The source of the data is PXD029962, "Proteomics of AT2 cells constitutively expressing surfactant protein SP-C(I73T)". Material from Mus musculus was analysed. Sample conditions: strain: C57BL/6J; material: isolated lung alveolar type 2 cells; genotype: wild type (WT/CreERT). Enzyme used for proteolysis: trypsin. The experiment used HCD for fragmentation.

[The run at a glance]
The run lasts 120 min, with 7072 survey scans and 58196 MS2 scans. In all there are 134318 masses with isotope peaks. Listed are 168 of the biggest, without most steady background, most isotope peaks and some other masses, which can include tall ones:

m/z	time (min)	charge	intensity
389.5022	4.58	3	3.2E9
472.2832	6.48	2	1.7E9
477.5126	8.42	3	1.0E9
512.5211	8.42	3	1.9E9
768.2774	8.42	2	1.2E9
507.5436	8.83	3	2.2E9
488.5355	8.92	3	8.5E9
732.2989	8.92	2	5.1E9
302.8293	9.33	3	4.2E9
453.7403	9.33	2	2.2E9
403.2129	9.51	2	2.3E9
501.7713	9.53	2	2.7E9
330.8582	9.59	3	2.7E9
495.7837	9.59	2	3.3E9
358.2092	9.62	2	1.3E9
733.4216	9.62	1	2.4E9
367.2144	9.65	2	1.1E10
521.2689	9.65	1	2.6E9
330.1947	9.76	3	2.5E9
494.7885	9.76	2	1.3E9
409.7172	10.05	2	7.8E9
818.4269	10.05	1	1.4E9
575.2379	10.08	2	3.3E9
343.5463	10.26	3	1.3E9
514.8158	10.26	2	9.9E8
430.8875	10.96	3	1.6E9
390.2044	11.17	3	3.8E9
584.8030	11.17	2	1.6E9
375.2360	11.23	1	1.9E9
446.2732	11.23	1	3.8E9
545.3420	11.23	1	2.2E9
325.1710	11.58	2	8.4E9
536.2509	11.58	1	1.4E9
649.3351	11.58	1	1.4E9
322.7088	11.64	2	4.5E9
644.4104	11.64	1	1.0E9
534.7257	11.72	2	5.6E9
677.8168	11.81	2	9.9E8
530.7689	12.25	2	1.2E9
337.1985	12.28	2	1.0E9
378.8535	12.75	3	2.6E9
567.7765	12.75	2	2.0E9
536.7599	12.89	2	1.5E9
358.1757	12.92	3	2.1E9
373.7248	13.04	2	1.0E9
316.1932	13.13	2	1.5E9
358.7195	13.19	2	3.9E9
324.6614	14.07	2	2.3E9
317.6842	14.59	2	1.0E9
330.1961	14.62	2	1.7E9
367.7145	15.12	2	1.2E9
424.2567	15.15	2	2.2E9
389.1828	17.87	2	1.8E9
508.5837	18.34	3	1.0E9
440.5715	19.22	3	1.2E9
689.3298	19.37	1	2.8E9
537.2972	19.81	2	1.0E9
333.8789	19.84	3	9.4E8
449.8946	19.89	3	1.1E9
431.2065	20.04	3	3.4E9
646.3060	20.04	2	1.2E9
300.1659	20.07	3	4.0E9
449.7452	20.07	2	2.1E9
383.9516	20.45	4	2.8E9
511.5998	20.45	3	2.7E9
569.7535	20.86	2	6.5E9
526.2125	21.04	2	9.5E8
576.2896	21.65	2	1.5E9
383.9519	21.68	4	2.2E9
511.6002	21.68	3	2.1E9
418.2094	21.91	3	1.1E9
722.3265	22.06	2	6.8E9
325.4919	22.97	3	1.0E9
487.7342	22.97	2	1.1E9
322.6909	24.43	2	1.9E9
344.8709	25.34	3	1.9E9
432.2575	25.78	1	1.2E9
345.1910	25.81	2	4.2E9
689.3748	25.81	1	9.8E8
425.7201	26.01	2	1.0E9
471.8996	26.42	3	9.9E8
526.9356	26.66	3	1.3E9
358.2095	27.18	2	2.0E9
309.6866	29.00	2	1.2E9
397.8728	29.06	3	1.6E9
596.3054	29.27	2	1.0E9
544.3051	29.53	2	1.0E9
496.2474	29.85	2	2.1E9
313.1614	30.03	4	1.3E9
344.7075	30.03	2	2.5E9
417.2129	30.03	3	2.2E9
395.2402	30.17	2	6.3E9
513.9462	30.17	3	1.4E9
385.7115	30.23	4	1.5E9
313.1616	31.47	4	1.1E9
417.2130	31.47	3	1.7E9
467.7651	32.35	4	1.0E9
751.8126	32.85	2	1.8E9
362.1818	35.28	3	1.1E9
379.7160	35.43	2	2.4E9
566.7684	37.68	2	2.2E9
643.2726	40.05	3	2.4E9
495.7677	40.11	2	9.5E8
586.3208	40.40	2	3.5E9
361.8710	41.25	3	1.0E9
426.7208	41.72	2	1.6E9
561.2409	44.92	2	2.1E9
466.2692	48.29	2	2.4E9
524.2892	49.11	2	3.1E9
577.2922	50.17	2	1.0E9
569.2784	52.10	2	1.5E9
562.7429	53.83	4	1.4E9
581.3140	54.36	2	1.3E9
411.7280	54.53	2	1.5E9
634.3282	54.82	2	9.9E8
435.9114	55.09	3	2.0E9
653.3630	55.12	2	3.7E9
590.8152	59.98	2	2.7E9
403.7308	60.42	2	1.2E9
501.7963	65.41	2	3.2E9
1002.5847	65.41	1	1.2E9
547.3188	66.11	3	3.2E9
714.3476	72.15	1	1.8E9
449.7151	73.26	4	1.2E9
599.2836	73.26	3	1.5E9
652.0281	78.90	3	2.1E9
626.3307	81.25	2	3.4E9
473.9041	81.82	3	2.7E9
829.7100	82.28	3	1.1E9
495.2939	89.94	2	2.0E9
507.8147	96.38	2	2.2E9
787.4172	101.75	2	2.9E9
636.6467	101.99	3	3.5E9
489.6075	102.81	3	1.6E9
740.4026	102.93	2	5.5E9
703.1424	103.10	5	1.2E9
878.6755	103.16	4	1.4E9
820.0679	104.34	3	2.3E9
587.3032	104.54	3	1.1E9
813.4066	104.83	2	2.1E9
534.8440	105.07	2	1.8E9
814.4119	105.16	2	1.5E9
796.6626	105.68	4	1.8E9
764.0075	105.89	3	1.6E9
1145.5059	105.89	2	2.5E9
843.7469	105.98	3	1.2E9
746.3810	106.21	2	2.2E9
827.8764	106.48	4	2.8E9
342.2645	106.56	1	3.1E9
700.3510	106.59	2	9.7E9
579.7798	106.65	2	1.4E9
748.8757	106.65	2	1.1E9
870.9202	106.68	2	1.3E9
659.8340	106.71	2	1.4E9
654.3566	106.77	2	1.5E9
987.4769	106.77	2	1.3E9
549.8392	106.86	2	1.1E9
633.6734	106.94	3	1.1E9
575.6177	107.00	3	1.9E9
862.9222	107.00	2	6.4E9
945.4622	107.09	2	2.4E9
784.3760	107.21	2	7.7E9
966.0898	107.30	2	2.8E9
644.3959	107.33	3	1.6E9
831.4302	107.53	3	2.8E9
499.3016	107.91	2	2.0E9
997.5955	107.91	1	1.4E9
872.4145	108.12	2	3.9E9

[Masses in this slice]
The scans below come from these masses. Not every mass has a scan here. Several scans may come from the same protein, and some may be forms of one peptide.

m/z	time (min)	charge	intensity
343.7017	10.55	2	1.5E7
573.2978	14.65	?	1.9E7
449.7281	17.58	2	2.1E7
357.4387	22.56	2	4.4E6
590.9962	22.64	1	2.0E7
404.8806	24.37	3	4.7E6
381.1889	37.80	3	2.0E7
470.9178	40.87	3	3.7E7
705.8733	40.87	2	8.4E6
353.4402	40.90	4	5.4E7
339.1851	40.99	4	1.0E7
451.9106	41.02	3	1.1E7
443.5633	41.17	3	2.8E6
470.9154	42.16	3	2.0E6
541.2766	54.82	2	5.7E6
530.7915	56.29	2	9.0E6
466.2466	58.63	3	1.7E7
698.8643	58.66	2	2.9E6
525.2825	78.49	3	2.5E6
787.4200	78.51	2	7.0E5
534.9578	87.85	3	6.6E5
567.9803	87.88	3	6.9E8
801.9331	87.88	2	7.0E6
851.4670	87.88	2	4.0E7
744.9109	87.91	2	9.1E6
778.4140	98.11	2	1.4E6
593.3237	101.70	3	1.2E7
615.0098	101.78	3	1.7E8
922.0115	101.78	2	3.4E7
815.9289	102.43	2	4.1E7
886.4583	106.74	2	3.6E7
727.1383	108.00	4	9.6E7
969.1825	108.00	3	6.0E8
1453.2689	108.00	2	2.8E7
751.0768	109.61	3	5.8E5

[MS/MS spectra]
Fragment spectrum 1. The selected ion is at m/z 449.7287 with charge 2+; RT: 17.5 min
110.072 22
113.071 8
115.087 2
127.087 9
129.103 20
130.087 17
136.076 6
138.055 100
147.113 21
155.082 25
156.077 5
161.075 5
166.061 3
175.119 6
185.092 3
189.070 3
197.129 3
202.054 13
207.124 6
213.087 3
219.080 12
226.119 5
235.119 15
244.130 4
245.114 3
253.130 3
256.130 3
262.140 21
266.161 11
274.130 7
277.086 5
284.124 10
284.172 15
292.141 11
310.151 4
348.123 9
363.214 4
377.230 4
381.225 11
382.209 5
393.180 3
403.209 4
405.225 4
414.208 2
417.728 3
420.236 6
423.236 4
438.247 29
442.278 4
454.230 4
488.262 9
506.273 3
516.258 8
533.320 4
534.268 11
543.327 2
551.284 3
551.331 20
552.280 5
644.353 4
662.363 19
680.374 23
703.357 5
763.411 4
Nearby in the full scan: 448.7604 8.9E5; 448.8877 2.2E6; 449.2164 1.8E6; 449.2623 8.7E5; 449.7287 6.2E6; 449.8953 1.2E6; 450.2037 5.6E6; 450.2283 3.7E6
Peptide candidates:
* AM[+15.9949]ELGPHK - 99%
Explained peaks: Imm-H 110.072 | y1-H2O 129.103 | y1-NH3 130.087 | y1 147.113 | b2-CH4SO 155.082 | b2 219.080 | y2-H2O 266.161 | b3-CH4SO 284.124 | y2 284.172 | internal-GPH 292.141 | b3 348.123 | y3-H2O 363.214 | y3 381.225 | y7-CH4SO²⁺ 382.209 | internal-LGPH 405.225 | y7²⁺ 414.208 | prec-CH4SO²⁺ 417.728 | y4-H2O 420.236 | y4 438.247 | b5-CH4SO 454.230 | b6-CH4SO 551.284 | y5 551.331 | y6-H2O 662.363 | y6 680.374 | y7-CH4SO 763.411

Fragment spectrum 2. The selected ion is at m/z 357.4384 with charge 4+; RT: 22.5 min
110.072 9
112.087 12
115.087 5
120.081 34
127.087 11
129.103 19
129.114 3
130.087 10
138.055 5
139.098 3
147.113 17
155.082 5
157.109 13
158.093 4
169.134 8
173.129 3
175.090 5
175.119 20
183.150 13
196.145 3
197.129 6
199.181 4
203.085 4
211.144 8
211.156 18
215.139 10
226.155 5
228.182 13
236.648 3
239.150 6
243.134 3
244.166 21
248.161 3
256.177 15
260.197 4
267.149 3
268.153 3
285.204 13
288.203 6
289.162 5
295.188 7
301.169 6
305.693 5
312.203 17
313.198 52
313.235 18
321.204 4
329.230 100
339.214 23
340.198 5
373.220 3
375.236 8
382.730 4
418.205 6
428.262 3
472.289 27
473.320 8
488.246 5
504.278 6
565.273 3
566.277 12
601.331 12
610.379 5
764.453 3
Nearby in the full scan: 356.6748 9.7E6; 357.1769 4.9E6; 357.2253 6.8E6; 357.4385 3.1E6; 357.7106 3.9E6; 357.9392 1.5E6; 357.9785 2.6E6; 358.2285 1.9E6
Peptide candidates:
* AMAM[+15.9949]ELGPHK[+57.0215]IR - 35%
* anything else - 65%
Explained peaks: Imm-H 110.072 | Imm-R-NH3 112.087 | Imm-R 129.114 | y1-H2O 157.109 | y1-NH3 158.093 | a2 175.090 | y1 175.119 | b2 203.085 | y2 288.203 | y4²⁺ 305.693 | y6²⁺ 382.730 | y3 473.320 | y4 610.379 | y6 764.453

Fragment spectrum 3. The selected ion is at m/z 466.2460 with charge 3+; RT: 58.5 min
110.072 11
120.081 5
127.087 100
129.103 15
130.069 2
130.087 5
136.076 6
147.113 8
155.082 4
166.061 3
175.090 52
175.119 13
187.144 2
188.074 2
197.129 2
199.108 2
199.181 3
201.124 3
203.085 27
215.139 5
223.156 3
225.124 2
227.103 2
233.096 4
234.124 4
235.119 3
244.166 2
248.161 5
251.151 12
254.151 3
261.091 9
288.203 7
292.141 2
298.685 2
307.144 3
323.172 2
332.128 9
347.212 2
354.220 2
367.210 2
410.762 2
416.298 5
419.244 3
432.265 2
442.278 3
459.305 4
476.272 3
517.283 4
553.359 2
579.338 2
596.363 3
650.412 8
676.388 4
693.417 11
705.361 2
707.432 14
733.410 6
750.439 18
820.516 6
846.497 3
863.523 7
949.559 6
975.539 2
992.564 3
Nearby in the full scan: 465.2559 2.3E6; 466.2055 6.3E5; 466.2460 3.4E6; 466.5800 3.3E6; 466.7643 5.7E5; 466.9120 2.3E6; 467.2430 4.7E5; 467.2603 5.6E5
Peptide candidates:
* AMAMELGPHK[+43.0058]IR - 90%
Explained peaks: Imm-H 110.072 | a2 175.090 | y1 175.119 | b2 203.085 | y2 288.203 | internal-GPH 292.141 | y4²⁺ 298.685 | internal-AME 332.128 | y5²⁺ 347.212 | y6-NH3²⁺ 367.210 | y7²⁺ 432.265 | y3-NH3 442.278 | y3 459.305 | y4-NH3 579.338 | y4 596.363 | y5-NH3 676.388 | y5 693.417 | y6-NH3 733.410 | y6 750.439 | y7-NH3 846.497 | y7 863.523 | y8-NH3 975.539 | y8 992.564

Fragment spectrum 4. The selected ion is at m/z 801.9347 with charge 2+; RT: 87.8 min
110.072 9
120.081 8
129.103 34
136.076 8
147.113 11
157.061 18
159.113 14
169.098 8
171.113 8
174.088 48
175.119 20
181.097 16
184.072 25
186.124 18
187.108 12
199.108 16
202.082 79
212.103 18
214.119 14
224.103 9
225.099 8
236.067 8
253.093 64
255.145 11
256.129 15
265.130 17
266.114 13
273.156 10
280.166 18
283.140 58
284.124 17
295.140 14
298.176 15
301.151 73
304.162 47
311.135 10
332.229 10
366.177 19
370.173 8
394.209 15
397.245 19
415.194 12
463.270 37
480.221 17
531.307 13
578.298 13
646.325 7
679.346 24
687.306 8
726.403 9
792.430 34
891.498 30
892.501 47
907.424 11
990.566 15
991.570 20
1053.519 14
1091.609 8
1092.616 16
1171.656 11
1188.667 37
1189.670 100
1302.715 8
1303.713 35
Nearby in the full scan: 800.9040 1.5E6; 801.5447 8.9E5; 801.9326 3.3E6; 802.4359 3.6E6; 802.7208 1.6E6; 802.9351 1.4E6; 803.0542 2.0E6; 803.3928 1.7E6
Peptide candidates:
* NSVNPTVVLTDMGKK - 99%
Explained peaks: y1-H2O 129.103 | y1 147.113 | internal-SV-CO 159.113 | internal-SV-H2O 169.098 | internal-PT-CO 171.113 | a2 174.088 | internal-PT-H2O 181.097 | b2-H2O 184.072 | internal-GK 186.124 | internal-SV 187.108 | internal-PT 199.108 | b2 202.082 | internal-NP 212.103 | internal-VN 214.119 | a3 273.156 | internal-PTV-H2O 280.166 | b3-H2O 283.140 | b3-NH3 284.124 | internal-PTV 298.176 | b3 301.151 | y3 332.229 | internal-PTVV 397.245 | b4 415.194 | y4 463.270 | y5 578.298 | y6 679.346 | y7 792.430 | y8 891.498 | y9 990.566 | y10 1091.609 | y11 1188.667 | y12 1302.715

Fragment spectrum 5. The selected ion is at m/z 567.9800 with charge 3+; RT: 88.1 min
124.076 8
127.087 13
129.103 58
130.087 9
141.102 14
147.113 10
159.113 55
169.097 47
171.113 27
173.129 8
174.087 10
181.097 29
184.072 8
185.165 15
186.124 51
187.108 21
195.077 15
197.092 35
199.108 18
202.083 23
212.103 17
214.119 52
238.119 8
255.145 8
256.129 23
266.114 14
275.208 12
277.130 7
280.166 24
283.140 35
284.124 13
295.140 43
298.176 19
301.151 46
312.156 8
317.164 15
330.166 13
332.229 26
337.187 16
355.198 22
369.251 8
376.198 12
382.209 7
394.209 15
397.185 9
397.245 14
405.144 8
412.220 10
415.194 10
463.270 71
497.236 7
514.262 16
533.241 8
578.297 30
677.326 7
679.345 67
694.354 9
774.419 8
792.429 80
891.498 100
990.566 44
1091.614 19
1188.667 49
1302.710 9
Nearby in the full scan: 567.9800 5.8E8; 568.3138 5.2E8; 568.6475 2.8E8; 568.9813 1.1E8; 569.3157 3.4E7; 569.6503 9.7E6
Compared with scan 4, this peptide measures about 99.06 Da heavier. The two peak together, so the shorter may have broken off the longer in the ion source. The peaks in common include scan 4's y5, y6, y7, y8, y9, y10, y11 and y12. Moved by the same mass: that scan's b2 to 301.151 (b3 here), b4 to 514.262 (b5 here).
Peptide candidates:
* VNSVNPTVVLTDMGKK - 99%
Explained peaks: y1-H2O 129.103 | y1-NH3 130.087 | y1 147.113 | internal-SV-CO 159.113 | internal-SV-H2O 169.097 | internal-PT-CO 171.113 | internal-NS-CO 174.087 | internal-PT-H2O 181.097 | internal-NS-H2O 184.072 | a2 186.124 | internal-SV 187.108 | b2-NH3 197.092 | internal-PT 199.108 | internal-NS 202.083 | internal-NP 212.103 | b2 214.119 | y2 275.208 | internal-PTV-H2O 280.166 | b3-H2O 283.140 | b3-NH3 284.124 | internal-PTV 298.176 | b3 301.151 | internal-LTD-H2O 312.156 | internal-MGK 317.164 | internal-LTD 330.166 | y3 332.229 | b4-H2O 382.209 | internal-PTVV 397.245 | internal-TDMG 405.144 | internal-VNPT 412.220 | internal-NSVN 415.194 | y4 463.270 | b5-NH3 497.236 | b5 514.262 | y5 578.297 | y6 679.345 | b7-H2O 694.354 | y7-H2O 774.419 | y7 792.429 | y8 891.498 | y9 990.566 | y10 1091.614 | y11 1188.667 | y12 1302.710

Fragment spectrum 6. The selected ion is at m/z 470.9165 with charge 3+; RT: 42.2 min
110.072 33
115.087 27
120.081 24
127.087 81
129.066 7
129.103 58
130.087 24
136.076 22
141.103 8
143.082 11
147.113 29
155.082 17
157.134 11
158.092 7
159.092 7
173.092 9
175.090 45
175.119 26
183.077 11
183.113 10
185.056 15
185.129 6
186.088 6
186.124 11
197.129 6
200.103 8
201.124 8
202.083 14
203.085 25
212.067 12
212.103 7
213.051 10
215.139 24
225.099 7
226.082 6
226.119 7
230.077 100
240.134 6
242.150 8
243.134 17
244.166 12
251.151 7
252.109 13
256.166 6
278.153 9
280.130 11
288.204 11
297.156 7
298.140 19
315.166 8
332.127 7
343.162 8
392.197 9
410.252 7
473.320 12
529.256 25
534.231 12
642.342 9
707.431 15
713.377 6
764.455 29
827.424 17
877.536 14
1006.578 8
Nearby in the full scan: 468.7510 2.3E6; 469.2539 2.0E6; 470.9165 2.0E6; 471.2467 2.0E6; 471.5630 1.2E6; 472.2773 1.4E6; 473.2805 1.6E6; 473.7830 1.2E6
Relative to scan 3, this peptide measures about 14.01 Da heavier. Recurring here: that scan's b2, y1 and y2. Moved by the same mass: that scan's y3 to 473.320, y5 to 707.431, y6 to 764.455, y7 to 877.536, y8 to 1006.578.
Peptide candidates:
* AMAMELGPHK[+57.0215]IR - 75%
* anything else - 25%
Explained peaks: Imm-H 110.072 | y1-NH3 158.092 | a2 175.090 | y1 175.119 | b2 203.085 | y2 288.204 | internal-AME 332.127 | y3 473.320 | y5 707.431 | y6 764.455 | y7 877.536 | y8 1006.578

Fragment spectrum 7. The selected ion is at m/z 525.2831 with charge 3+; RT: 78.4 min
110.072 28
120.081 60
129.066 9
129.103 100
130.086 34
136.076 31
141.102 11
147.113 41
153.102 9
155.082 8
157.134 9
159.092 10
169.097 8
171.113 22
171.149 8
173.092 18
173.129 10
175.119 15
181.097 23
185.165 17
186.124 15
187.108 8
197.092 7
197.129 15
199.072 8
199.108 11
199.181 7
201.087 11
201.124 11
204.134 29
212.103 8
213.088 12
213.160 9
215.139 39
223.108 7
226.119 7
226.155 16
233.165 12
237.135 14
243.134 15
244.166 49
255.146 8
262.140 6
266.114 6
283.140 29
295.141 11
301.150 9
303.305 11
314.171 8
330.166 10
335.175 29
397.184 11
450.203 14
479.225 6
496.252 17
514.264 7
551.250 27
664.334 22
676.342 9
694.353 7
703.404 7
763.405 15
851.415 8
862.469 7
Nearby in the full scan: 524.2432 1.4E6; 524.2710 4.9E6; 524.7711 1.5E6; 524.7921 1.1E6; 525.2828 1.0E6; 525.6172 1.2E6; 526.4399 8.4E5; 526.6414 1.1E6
Relative to scan 5, this peptide measures about 128.09 Da lighter. The peaks in common include that scan's b3, b5 and y1. Shifted by that mass: that scan's y3 to 204.134 (y2 here), y4 to 335.175 (y3 here), y5 to 450.203 (y4 here), y6 to 551.250 (y5 here), y7 to 664.334 (y6 here).
Peptide candidates:
* VNSVNPTVVLTDMGK - 99%
Explained peaks: y1-H2O 129.103 | y1-NH3 130.086 | y1 147.113 | a2 186.124 | y2-NH3 187.108 | b2-NH3 197.092 | y2 204.134 | b3-H2O 283.140 | b3 301.150 | internal-LTD 330.166 | y3 335.175 | y4 450.203 | b5-H2O 496.252 | b5 514.264 | y5 551.250 | y6 664.334 | b7-H2O 694.353 | y7 763.405 | y8 862.469

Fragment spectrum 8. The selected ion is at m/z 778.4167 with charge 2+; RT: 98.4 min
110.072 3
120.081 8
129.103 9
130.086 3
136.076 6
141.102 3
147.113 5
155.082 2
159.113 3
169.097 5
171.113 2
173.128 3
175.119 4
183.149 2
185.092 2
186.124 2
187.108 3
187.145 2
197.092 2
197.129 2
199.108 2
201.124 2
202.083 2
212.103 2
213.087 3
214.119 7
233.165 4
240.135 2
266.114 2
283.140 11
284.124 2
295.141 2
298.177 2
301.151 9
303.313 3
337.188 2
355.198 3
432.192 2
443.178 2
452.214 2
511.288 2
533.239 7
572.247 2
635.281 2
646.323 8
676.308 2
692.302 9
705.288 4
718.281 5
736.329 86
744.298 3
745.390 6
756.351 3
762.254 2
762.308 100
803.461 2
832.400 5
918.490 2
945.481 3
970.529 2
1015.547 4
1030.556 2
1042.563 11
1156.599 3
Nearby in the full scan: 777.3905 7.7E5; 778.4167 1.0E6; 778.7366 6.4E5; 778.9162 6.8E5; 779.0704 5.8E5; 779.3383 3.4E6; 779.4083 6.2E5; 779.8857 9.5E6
Relative to scan 7, this peptide measures about 18.01 Da lighter. Recurring here: scan 7's b3 and y1. Shifted by that mass: that scan's y4 to 432.192, y5 to 533.239, y6 to 646.323, y7 to 745.390.
Peptide candidates:
* VNSVNPTVVLTD[-18.0106]MGK - 65%
* VNSVNPTVVLT[-18.0106]DMGK - 15%
* anything else - 20%
Too few site-determining ions to place the modification firmly.
Explained peaks for the first candidate: y1-H2O 129.103 | y1-NH3 130.086 | y1 147.113 | a2 186.124 | y2-NH3 187.108 | b2-NH3 197.092 | b2 214.119 | b3-H2O 283.140 | b3-NH3 284.124 | b3 301.151 | y4 432.192 | y5 533.239 | y6 646.323 | y7 745.390 | y10 1042.563 | y11 1156.599

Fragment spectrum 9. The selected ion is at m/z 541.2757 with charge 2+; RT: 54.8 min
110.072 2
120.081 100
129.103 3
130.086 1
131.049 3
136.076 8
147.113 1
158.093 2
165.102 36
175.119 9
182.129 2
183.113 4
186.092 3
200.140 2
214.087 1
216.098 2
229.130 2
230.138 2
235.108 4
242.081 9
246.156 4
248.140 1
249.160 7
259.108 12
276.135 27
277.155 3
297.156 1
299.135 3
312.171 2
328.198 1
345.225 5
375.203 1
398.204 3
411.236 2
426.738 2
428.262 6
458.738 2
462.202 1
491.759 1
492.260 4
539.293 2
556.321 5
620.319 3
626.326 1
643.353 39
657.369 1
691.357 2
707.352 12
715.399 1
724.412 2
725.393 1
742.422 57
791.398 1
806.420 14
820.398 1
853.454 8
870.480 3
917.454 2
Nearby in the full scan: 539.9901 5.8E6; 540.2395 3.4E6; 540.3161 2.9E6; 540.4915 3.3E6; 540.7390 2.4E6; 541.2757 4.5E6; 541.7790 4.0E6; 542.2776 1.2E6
Peptide candidates:
* FQVSQM[+15.9949]VAR - 99%
Explained peaks: Imm-F 120.081 | y1-NH3 158.093 | y1 175.119 | internal-SQ 216.098 | y2-NH3 229.130 | y2 246.156 | a2 248.140 | b2-NH3 259.108 | b2 276.135 | y3-NH3 328.198 | y3 345.225 | b3 375.203 | y4-CH4SO 428.262 | y8-H2O²⁺ 458.738 | internal-VSQM[+15.9949] 462.202 | y4 492.260 | y5-CH4SO 556.321 | y5 620.319 | y6-CH4SO 643.353 | y6 707.352 | y7-CH4SO 742.422 | y7 806.420 | y8-CH4SO 870.480 | y8-NH3 917.454

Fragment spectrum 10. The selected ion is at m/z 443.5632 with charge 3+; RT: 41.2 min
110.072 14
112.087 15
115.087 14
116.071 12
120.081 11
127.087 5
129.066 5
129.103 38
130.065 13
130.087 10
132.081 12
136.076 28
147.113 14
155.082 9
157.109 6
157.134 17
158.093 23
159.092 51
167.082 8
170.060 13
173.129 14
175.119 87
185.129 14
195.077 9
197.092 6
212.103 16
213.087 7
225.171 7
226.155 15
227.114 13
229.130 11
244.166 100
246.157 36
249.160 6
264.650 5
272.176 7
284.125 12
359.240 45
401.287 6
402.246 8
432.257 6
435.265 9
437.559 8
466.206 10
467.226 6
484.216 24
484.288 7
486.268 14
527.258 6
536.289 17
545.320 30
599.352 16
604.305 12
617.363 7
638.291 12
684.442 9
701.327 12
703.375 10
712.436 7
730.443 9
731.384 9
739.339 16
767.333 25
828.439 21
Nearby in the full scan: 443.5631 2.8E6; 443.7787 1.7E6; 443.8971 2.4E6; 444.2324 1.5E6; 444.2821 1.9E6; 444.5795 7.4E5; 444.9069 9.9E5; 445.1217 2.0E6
Peptide candidates:
* QESRPGEWLAR - 99%
Explained peaks: Imm-R-NH3 112.087 | y1-H2O 157.109 | y1-NH3 158.093 | Imm-W 159.092 | y1 175.119 | y2-NH3 229.130 | y2 246.157 | y4-NH3²⁺ 264.650 | internal-PGE 284.125 | y3 359.240 | prec-H2O³⁺ 437.559 | b4-NH3 484.216 | y9²⁺ 536.289 | y4 545.320 | b6-NH3 638.291 | y6 731.384 | b7-NH3 767.333 | y7 828.439

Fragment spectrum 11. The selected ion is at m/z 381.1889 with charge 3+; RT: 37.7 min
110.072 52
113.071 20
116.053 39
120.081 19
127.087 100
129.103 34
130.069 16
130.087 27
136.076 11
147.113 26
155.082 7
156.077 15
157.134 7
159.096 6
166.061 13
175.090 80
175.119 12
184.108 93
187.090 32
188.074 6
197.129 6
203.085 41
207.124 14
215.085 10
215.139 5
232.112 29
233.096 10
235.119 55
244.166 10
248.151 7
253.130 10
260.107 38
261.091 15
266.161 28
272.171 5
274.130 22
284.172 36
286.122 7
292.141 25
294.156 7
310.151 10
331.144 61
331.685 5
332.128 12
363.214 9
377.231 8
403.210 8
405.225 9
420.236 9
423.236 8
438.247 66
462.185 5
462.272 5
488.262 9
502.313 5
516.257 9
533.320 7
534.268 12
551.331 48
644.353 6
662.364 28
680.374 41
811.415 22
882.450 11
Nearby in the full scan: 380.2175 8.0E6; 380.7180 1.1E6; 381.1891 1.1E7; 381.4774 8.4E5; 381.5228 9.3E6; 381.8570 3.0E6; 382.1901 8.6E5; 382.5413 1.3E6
Against scan 1, this peptide measures about 243.10 Da heavier. The peaks in common include scan 1's y1, y2, y4, y5 and y6. Shifted by that mass: scan 1's b2 to 462.185 (b4 here).
Peptide candidates:
* [+57.0215]-AMAMELGPHK - 70%
* anything else - 30%
Explained peaks: Imm-H 110.072 | y1-H2O 129.103 | y1-NH3 130.087 | y1 147.113 | a2 232.112 | b2 260.107 | y2-H2O 266.161 | y2 284.172 | internal-GPH 292.141 | b3 331.144 | y6-H2O²⁺ 331.685 | internal-AME 332.128 | y3-H2O 363.214 | internal-LGPH 405.225 | y4-H2O 420.236 | y4 438.247 | b4 462.185 | y5 551.331 | y6-H2O 662.364 | y6 680.374 | y7 811.415 | y8 882.450

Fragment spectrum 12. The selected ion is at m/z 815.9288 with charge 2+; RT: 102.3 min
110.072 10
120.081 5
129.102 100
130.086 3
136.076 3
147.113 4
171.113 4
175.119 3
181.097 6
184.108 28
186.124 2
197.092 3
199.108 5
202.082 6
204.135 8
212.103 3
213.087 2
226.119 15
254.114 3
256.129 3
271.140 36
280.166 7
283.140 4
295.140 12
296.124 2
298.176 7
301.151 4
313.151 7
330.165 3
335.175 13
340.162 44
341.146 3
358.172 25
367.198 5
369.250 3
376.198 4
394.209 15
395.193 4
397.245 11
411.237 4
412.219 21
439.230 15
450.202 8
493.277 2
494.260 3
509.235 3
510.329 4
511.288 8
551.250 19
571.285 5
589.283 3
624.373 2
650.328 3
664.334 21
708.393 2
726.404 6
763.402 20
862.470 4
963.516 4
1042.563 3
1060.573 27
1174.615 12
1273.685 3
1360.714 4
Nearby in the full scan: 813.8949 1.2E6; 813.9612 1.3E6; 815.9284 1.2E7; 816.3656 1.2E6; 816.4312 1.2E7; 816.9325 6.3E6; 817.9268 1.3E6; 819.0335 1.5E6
Compared with scan 7, the neutral mass is about 57.02 Da heavier. Recurring here: that scan's y1, y2, y3, y4, y5, y6, y7 and y8. Moved by the same mass: that scan's b3 to 358.172, b5 to 571.285.
Peptide candidates:
* [+57.0215]-VNSVNPTVVLTDMGK - 70%
* anything else - 30%
Explained peaks: a1 129.102 | y1-NH3 130.086 | y1 147.113 | internal-PT-CO 171.113 | internal-PT-H2O 181.097 | internal-NP-CO 184.108 | y2-H2O 186.124 | internal-PT 199.108 | internal-NS 202.082 | y2 204.135 | internal-NP 212.103 | b2-NH3 254.114 | b2 271.140 | internal-PTV-H2O 280.166 | internal-NSV-H2O 283.140 | internal-NPT-H2O 295.140 | internal-PTV 298.176 | internal-NSV 301.151 | internal-NPT 313.151 | internal-LTD 330.165 | y3 335.175 | b3-H2O 340.162 | b3-NH3 341.146 | b3 358.172 | internal-PTVV 397.245 | internal-VNPT 412.219 | b4-H2O 439.230 | y4 450.202 | internal-PTVVL 510.329 | y5 551.250 | b5 571.285 | b6-H2O 650.328 | y6 664.334 | y7 763.402 | y8 862.470 | y9 963.516 | y10-H2O 1042.563 | y10 1060.573 | y11 1174.615 | y12 1273.685 | y13 1360.714

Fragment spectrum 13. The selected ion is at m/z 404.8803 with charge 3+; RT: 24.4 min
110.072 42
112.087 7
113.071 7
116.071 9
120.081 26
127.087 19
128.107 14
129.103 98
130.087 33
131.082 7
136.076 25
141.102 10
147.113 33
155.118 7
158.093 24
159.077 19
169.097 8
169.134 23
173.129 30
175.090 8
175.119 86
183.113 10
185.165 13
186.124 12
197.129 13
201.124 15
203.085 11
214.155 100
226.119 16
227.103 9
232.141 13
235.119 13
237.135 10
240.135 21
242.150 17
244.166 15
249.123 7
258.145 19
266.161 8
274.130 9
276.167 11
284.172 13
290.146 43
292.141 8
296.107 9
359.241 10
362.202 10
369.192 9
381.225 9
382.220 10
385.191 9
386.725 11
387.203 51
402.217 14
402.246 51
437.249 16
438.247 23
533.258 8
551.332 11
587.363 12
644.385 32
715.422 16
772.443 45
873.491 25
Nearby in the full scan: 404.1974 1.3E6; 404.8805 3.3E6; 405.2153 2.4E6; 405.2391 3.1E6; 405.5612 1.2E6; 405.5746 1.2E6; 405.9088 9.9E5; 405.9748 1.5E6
Compared with scan 1, this peptide measures about 314.18 Da heavier. Shared peaks include scan 1's y1, y2, y3, y4 and y5. Shifted by that mass: scan 1's b2 to 533.258 (b5 here).
Peptide candidates:
* KAMAMELGPHK - 99%
Explained peaks: Imm-H 110.072 | y1-H2O 129.103 | y1-NH3 130.087 | y1 147.113 | b2-NH3 183.113 | y2-H2O 266.161 | y5²⁺ 276.167 | y2 284.172 | y3 381.225 | b4-NH3 385.191 | b4 402.217 | y4 438.247 | b5 533.258 | y5 551.332

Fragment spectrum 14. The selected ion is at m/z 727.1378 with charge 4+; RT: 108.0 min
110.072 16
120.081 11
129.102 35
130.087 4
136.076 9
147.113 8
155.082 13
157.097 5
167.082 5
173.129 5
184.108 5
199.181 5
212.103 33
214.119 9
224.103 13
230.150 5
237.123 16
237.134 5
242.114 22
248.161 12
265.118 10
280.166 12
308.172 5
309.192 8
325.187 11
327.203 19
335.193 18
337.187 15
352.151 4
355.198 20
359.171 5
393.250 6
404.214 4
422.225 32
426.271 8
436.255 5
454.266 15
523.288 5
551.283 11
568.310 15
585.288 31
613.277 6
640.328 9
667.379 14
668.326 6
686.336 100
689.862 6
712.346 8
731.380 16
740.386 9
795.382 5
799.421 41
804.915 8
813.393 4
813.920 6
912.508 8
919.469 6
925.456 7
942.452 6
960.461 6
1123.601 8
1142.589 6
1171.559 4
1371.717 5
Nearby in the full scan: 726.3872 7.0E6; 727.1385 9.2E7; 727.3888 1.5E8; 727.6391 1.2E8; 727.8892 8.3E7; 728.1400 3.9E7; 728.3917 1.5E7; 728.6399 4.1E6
Peptide candidates:
* GVPGSIVNVSSMVAHVTFPNLITYSSTK - 90%
Explained peaks: Imm-H 110.072 | Imm-F 120.081 | a2 129.102 | y1-NH3 130.087 | Imm-Y 136.076 | y1 147.113 | internal-PG 155.082 | b2 157.097 | internal-PN-CO 184.108 | internal-PN 212.103 | internal-VN 214.119 | internal-PGS-H2O 224.103 | y2-H2O 230.150 | internal-TY-CO 237.123 | internal-HV 237.134 | internal-PGS 242.114 | y2 248.161 | internal-TY 265.118 | internal-VAH 308.172 | internal-PNL 325.187 | internal-IVN 327.203 | y3 335.193 | internal-TYS 352.151 | internal-PGSI 355.198 | internal-FPN 359.171 | y4-H2O 404.214 | y4 422.225 | internal-IVNV 426.271 | internal-PGSIV 454.266 | internal-PGSIVN 568.310 | y5 585.288 | y6-H2O 668.326 | y6 686.336 | y7 799.421 | y8 912.508 | y10 1123.601 | y12 1371.717

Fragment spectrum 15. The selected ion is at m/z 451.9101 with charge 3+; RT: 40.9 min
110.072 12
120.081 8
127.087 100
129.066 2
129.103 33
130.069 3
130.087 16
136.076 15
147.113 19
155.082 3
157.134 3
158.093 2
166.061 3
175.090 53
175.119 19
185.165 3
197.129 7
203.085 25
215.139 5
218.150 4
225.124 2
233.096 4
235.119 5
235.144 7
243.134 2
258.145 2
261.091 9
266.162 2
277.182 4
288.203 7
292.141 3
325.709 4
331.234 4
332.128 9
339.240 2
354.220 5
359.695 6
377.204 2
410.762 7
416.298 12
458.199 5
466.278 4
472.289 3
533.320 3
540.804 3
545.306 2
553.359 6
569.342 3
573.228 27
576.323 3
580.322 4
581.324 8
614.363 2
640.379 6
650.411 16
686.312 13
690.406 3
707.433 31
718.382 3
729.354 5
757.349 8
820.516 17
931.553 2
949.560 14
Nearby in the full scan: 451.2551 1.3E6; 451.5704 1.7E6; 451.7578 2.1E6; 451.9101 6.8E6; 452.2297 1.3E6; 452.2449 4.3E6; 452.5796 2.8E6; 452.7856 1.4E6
Compared with scan 3, this peptide measures about 43.01 Da lighter. Shared peaks include scan 3's b2, y1 and y2. Moved by the same mass, divided by the ion's charge: that scan's y3 to 416.298, y4 to 553.359, y4²⁺ to 277.182, y5 to 650.411, y5²⁺ to 325.709.
Peptide candidates:
* AMAMELGPHKIR - 99%
Explained peaks: Imm-H 110.072 | internal-GP-CO 127.087 | internal-GP 155.082 | y1-NH3 158.093 | a2 175.090 | y1 175.119 | b2 203.085 | internal-EL-CO 215.139 | internal-EL-H2O 225.124 | internal-ME-CO 233.096 | internal-PH 235.119 | internal-EL 243.134 | internal-ME 261.091 | internal-HK 266.162 | y4²⁺ 277.182 | y2 288.203 | internal-GPH 292.141 | y5²⁺ 325.709 | internal-AME 332.128 | y6²⁺ 354.220 | y7²⁺ 410.762 | y3 416.298 | y8-H2O²⁺ 466.278 | y9²⁺ 540.804 | y4 553.359 | y10²⁺ 576.323 | y5 650.411 | y6-NH3 690.406 | y6 707.433 | y7 820.516 | y8-H2O 931.553 | y8 949.560

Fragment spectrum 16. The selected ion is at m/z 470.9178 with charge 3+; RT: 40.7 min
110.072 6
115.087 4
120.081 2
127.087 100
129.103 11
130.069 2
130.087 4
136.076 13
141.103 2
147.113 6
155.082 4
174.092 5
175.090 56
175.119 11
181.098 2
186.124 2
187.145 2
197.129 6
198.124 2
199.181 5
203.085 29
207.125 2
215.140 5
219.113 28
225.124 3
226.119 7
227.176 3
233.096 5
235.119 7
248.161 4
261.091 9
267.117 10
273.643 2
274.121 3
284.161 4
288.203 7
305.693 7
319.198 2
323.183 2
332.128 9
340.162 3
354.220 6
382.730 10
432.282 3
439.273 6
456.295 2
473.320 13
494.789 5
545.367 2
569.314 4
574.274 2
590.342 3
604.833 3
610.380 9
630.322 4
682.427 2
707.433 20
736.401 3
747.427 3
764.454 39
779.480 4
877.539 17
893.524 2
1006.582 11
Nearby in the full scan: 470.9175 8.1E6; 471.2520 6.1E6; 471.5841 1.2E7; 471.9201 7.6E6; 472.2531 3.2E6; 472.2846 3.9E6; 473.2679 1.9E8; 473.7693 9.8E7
Compared with scan 15, this peptide measures about 57.02 Da heavier. Shared peaks include scan 15's b2, y1 and y2. Moved by the same mass, divided by the ion's charge: scan 15's y3 to 473.320, y4 to 610.380, y4²⁺ to 305.693, y5 to 707.433, y5²⁺ to 354.220.
Peptide candidates:
* AMAMELGPHK[+57.0215]IR - 90%
Explained peaks: Imm-H 110.072 | internal-GP-CO 127.087 | internal-GP 155.082 | a2 175.090 | y1 175.119 | b2 203.085 | internal-PH-CO 207.125 | internal-ME-CO 233.096 | internal-PH 235.119 | internal-ME 261.091 | b3 274.121 | y2 288.203 | y4²⁺ 305.693 | internal-HK[+57.0215] 323.183 | internal-AME 332.128 | y5²⁺ 354.220 | y6²⁺ 382.730 | y7²⁺ 439.273 | y3-NH3 456.295 | y3 473.320 | y8-H2O²⁺ 494.789 | y9²⁺ 569.314 | y10²⁺ 604.833 | y4 610.380 | y5 707.433 | y6-NH3 747.427 | y6 764.454 | y7 877.539 | y8 1006.582

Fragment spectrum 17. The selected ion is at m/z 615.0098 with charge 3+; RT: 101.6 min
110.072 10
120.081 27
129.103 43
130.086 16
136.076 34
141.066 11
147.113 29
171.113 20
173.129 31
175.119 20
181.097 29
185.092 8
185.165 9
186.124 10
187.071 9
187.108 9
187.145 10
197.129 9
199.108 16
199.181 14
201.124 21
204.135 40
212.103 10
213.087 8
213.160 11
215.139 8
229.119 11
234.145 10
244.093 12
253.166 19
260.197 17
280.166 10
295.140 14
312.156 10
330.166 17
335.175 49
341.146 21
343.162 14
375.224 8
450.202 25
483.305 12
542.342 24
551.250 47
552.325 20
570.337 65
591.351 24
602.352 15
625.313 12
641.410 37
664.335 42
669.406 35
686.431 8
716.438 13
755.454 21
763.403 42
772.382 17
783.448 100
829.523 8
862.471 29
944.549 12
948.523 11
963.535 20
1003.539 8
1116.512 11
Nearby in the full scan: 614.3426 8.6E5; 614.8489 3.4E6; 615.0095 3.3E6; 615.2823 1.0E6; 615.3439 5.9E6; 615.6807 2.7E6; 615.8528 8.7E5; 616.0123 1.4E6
Against scan 7, this peptide measures about 269.18 Da heavier. Recurring here: that scan's y1, y2, y3, y4, y5, y6, y7 and y8. Shifted by that mass: scan 7's b3 to 570.337 (b5 here), b5 to 783.448 (b7 here).
Peptide candidates:
* IRVNSVNPTVVLTDMGK - 99%
Explained peaks: y1-H2O 129.103 | y1-NH3 130.086 | y1 147.113 | internal-PT-CO 171.113 | internal-TV-CO 173.129 | internal-PT-H2O 181.097 | internal-VL-CO 185.165 | y2-H2O 186.124 | y2-NH3 187.108 | internal-LT-CO 187.145 | internal-LT-H2O 197.129 | internal-PT 199.108 | internal-TV 201.124 | y2 204.135 | internal-NP 212.103 | internal-VL 213.160 | internal-LT 215.139 | b2-NH3 253.166 | internal-LTD-H2O 312.156 | internal-LTD 330.166 | y3 335.175 | y4 450.202 | b4 483.305 | a5 542.342 | y5 551.250 | b5-H2O 552.325 | b5 570.337 | a6 641.410 | y6 664.335 | b6 669.406 | a7 755.454 | y7 763.403 | b7 783.448 | y8 862.471

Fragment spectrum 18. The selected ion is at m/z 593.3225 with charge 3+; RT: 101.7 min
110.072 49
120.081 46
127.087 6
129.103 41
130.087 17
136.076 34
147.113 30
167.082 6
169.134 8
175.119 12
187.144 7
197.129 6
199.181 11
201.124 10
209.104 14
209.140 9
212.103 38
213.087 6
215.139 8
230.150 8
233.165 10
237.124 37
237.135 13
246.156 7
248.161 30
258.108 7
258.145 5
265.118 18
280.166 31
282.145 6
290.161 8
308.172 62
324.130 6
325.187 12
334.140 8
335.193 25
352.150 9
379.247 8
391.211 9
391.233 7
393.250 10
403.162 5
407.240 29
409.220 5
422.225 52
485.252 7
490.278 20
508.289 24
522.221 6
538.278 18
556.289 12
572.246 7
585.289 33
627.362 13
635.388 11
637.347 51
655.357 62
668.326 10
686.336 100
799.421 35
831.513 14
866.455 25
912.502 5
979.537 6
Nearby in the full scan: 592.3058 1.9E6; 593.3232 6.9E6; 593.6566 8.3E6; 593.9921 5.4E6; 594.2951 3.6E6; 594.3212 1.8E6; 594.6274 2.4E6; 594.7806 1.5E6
Compared with scan 14, the neutral mass is about 1127.58 Da lighter. Recurring here: scan 14's y1, y2, y3, y4, y5, y6, y7 and y8.
Peptide candidates:
* VAHVTFPNLITYSSTK - 99%
Explained peaks: Imm-H 110.072 | Imm-F 120.081 | y1-H2O 129.103 | y1-NH3 130.087 | Imm-Y 136.076 | y1 147.113 | internal-IT-CO 187.144 | internal-IT-H2O 197.129 | internal-VT 201.124 | internal-AH 209.104 | internal-HV-CO 209.140 | internal-PN 212.103 | internal-IT 215.139 | y2-H2O 230.150 | internal-TY-CO 237.124 | internal-HV 237.135 | y2 248.161 | internal-TY 265.118 | b3-H2O 290.161 | b3 308.172 | internal-PNL 325.187 | internal-TYS-H2O 334.140 | y3 335.193 | internal-TYS 352.150 | a4 379.247 | y7-H2O²⁺ 391.211 | b4 407.240 | internal-AHVT 409.220 | y4 422.225 | internal-HVTF 485.252 | b5 508.289 | y5 585.289 | a6 627.362 | b6-H2O 637.347 | b6 655.357 | y6-H2O 668.326 | y6 686.336 | y7 799.421 | b8 866.455 | y8 912.502 | b9 979.537

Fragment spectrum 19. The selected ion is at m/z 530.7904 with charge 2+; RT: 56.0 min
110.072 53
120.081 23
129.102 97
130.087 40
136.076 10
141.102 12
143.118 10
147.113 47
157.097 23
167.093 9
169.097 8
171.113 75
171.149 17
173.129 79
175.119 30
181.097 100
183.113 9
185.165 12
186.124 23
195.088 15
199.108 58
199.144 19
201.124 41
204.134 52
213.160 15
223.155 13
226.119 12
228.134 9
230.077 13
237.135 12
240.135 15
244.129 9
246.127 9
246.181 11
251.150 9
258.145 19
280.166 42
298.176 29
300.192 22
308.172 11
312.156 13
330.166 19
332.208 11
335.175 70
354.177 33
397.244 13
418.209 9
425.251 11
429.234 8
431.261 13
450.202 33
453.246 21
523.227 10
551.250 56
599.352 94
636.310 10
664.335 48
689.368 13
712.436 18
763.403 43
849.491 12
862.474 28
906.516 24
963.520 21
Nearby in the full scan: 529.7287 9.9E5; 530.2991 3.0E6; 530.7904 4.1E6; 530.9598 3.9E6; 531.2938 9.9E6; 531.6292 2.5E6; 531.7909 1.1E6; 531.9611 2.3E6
Relative to scan 7, this peptide measures about 513.26 Da lighter. Recurring here: that scan's y1, y2, y3, y4, y5, y6, y7 and y8.
Peptide candidates:
* PTVVLTDMGK - 99%
Explained peaks: y1-H2O 129.102 | y1-NH3 130.087 | y1 147.113 | a2 171.113 | internal-VV-CO 171.149 | internal-TV-CO 173.129 | b2-H2O 181.097 | internal-TV-H2O 183.113 | internal-VL-CO 185.165 | y2-H2O 186.124 | b2 199.108 | internal-VV 199.144 | internal-TV 201.124 | y2 204.134 | internal-VL 213.160 | b3-H2O 280.166 | b3 298.176 | internal-TVV 300.192 | internal-LTD-H2O 312.156 | internal-LTD 330.166 | y3 335.175 | b4 397.244 | internal-VLTD 429.234 | y4 450.202 | y5 551.250 | y6 664.335 | y7 763.403 | y8 862.474 | y9 963.520

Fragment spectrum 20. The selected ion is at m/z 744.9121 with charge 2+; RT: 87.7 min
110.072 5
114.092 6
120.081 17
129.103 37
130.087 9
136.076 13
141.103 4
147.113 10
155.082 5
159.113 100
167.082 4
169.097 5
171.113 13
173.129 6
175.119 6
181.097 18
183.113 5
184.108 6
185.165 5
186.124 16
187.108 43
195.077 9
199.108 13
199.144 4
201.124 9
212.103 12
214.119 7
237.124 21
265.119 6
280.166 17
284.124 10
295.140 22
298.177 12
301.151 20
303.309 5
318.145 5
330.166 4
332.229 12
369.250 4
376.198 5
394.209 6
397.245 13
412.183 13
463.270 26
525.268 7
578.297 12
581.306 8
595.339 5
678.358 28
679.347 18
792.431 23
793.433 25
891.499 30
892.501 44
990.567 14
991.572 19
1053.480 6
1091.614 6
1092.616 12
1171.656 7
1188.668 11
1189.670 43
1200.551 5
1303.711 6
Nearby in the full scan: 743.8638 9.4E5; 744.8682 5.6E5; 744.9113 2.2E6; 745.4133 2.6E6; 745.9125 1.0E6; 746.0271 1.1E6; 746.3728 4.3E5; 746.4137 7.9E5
Against scan 4, this peptide measures about 114.05 Da lighter. The two peak together, so the shorter may have broken off the longer in the ion source. Recurring here: that scan's y4, y5, y6, y7, y8, y9, y10 and y11. Shifted by that mass: scan 4's b3 to 187.108 (b2 here), b4 to 301.151 (b3 here).
Peptide candidates:
* SVNPTVVLTDMGKK - 99%
Explained peaks: y1-H2O 129.103 | y1-NH3 130.087 | y1 147.113 | a2 159.113 | b2-H2O 169.097 | internal-PT-CO 171.113 | internal-TV-CO 173.129 | internal-PT-H2O 181.097 | internal-TV-H2O 183.113 | internal-NP-CO 184.108 | internal-GK 186.124 | b2 187.108 | internal-PT 199.108 | internal-VV 199.144 | internal-TV 201.124 | internal-NP 212.103 | internal-VN 214.119 | internal-PTV-H2O 280.166 | b3-NH3 284.124 | internal-PTV 298.177 | b3 301.151 | internal-LTD 330.166 | y3 332.229 | internal-PTVV 397.245 | y4 463.270 | y5 578.297 | y6 679.347 | y7 792.431 | y8 891.499 | y9 990.567 | y10 1091.614 | y11 1188.668

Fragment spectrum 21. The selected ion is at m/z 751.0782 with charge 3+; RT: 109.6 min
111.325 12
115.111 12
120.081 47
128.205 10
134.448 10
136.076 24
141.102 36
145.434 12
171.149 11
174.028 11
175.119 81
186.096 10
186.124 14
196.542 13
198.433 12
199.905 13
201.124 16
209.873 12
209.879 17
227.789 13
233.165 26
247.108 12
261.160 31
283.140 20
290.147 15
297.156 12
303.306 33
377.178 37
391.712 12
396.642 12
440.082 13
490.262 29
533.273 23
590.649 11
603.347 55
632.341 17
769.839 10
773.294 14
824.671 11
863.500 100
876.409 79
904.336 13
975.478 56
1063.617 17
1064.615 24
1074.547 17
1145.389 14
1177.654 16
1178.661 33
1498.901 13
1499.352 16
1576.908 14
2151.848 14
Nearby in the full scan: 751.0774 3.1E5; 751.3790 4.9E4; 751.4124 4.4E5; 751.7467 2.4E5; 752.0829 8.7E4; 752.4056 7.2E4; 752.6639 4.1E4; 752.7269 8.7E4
Peptide candidates:
* K[+57.0215]FAEVEDVVNSILFLLSDR - 65%
* [+57.0215]-KFAEVEDVVNSILFLLSDR - 20%
Too few site-determining ions to place the modification firmly.
Explained peaks for the first candidate: Imm-F 120.081 | y1 175.119 | internal-SI 201.124 | internal-LF-CO 233.165 | internal-LF 261.160 | y2 290.147 | y3 377.178 | y4 490.262 | b4 533.273 | y5 603.347 | b5 632.341 | y7 863.500 | b7 876.409 | b8 975.478 | y9 1063.617 | b9 1074.547 | y10 1177.654

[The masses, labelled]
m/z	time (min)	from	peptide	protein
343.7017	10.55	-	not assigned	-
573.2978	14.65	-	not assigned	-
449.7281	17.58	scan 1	AM[+15.9949]ELGPHK	Cbr2
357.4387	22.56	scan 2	AMAM[+15.9949]ELGPHK[+57.0215]IR (only a guess)	Cbr2, if the peptide is right
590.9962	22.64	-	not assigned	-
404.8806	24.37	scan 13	KAMAMELGPHK	Cbr2
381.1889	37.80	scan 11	[+57.0215]-AMAMELGPHK (uncertain)	Cbr2, if the peptide is right
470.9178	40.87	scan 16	AMAMELGPHK[+57.0215]IR	Cbr2
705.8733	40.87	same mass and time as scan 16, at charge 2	AMAMELGPHK[+57.0215]IR	Cbr2
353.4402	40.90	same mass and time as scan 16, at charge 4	AMAMELGPHK[+57.0215]IR	Cbr2
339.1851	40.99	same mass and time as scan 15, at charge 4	AMAMELGPHKIR	Cbr2
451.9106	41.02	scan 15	AMAMELGPHKIR	Cbr2
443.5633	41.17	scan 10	QESRPGEWLAR	Htatip2
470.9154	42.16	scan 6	AMAMELGPHK[+57.0215]IR (uncertain)	Cbr2, if the peptide is right
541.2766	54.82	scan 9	FQVSQM[+15.9949]VAR	Cbr2
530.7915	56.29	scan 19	PTVVLTDMGK	Cbr2
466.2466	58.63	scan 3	AMAMELGPHK[+43.0058]IR	Cbr2
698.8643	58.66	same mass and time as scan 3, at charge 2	AMAMELGPHK[+43.0058]IR	Cbr2
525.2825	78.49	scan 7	VNSVNPTVVLTDMGK	Cbr2
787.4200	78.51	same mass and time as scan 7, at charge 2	VNSVNPTVVLTDMGK	Cbr2
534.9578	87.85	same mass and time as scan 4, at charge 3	NSVNPTVVLTDMGKK	Cbr2
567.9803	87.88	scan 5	VNSVNPTVVLTDMGKK	Cbr2
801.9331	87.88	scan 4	NSVNPTVVLTDMGKK	Cbr2
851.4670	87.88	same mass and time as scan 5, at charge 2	VNSVNPTVVLTDMGKK	Cbr2
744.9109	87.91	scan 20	SVNPTVVLTDMGKK	Cbr2
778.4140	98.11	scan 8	VNSVNPTVVLTD[-18.0106]MGK (site uncertain)	Cbr2
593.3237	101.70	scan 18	VAHVTFPNLITYSSTK	Cbr2
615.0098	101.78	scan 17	IRVNSVNPTVVLTDMGK	Cbr2
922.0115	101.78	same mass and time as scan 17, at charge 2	IRVNSVNPTVVLTDMGK	Cbr2
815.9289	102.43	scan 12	[+57.0215]-VNSVNPTVVLTDMGK (uncertain)	Cbr2, if the peptide is right
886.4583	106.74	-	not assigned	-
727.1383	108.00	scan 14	GVPGSIVNVSSMVAHVTFPNLITYSSTK	Cbr2
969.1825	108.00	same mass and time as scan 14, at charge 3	GVPGSIVNVSSMVAHVTFPNLITYSSTK	Cbr2
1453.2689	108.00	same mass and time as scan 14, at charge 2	GVPGSIVNVSSMVAHVTFPNLITYSSTK	Cbr2
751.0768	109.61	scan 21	K[+57.0215]FAEVEDVVNSILFLLSDR (site uncertain)	Cbr2

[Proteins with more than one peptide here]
- Scans 1, 3, 4, 5, 7, 8, 9, 13, 14, 15, 16, 17, 18, 19, 20 and 21: 13 peptides of Carbonyl reductase [NADPH] 2 (Cbr2, P08074). These scans cover residues 112-120, 126-153, 161-189 and 208-226 of its 244 residues. Scans 2, 6, 11 and 12 may belong here too.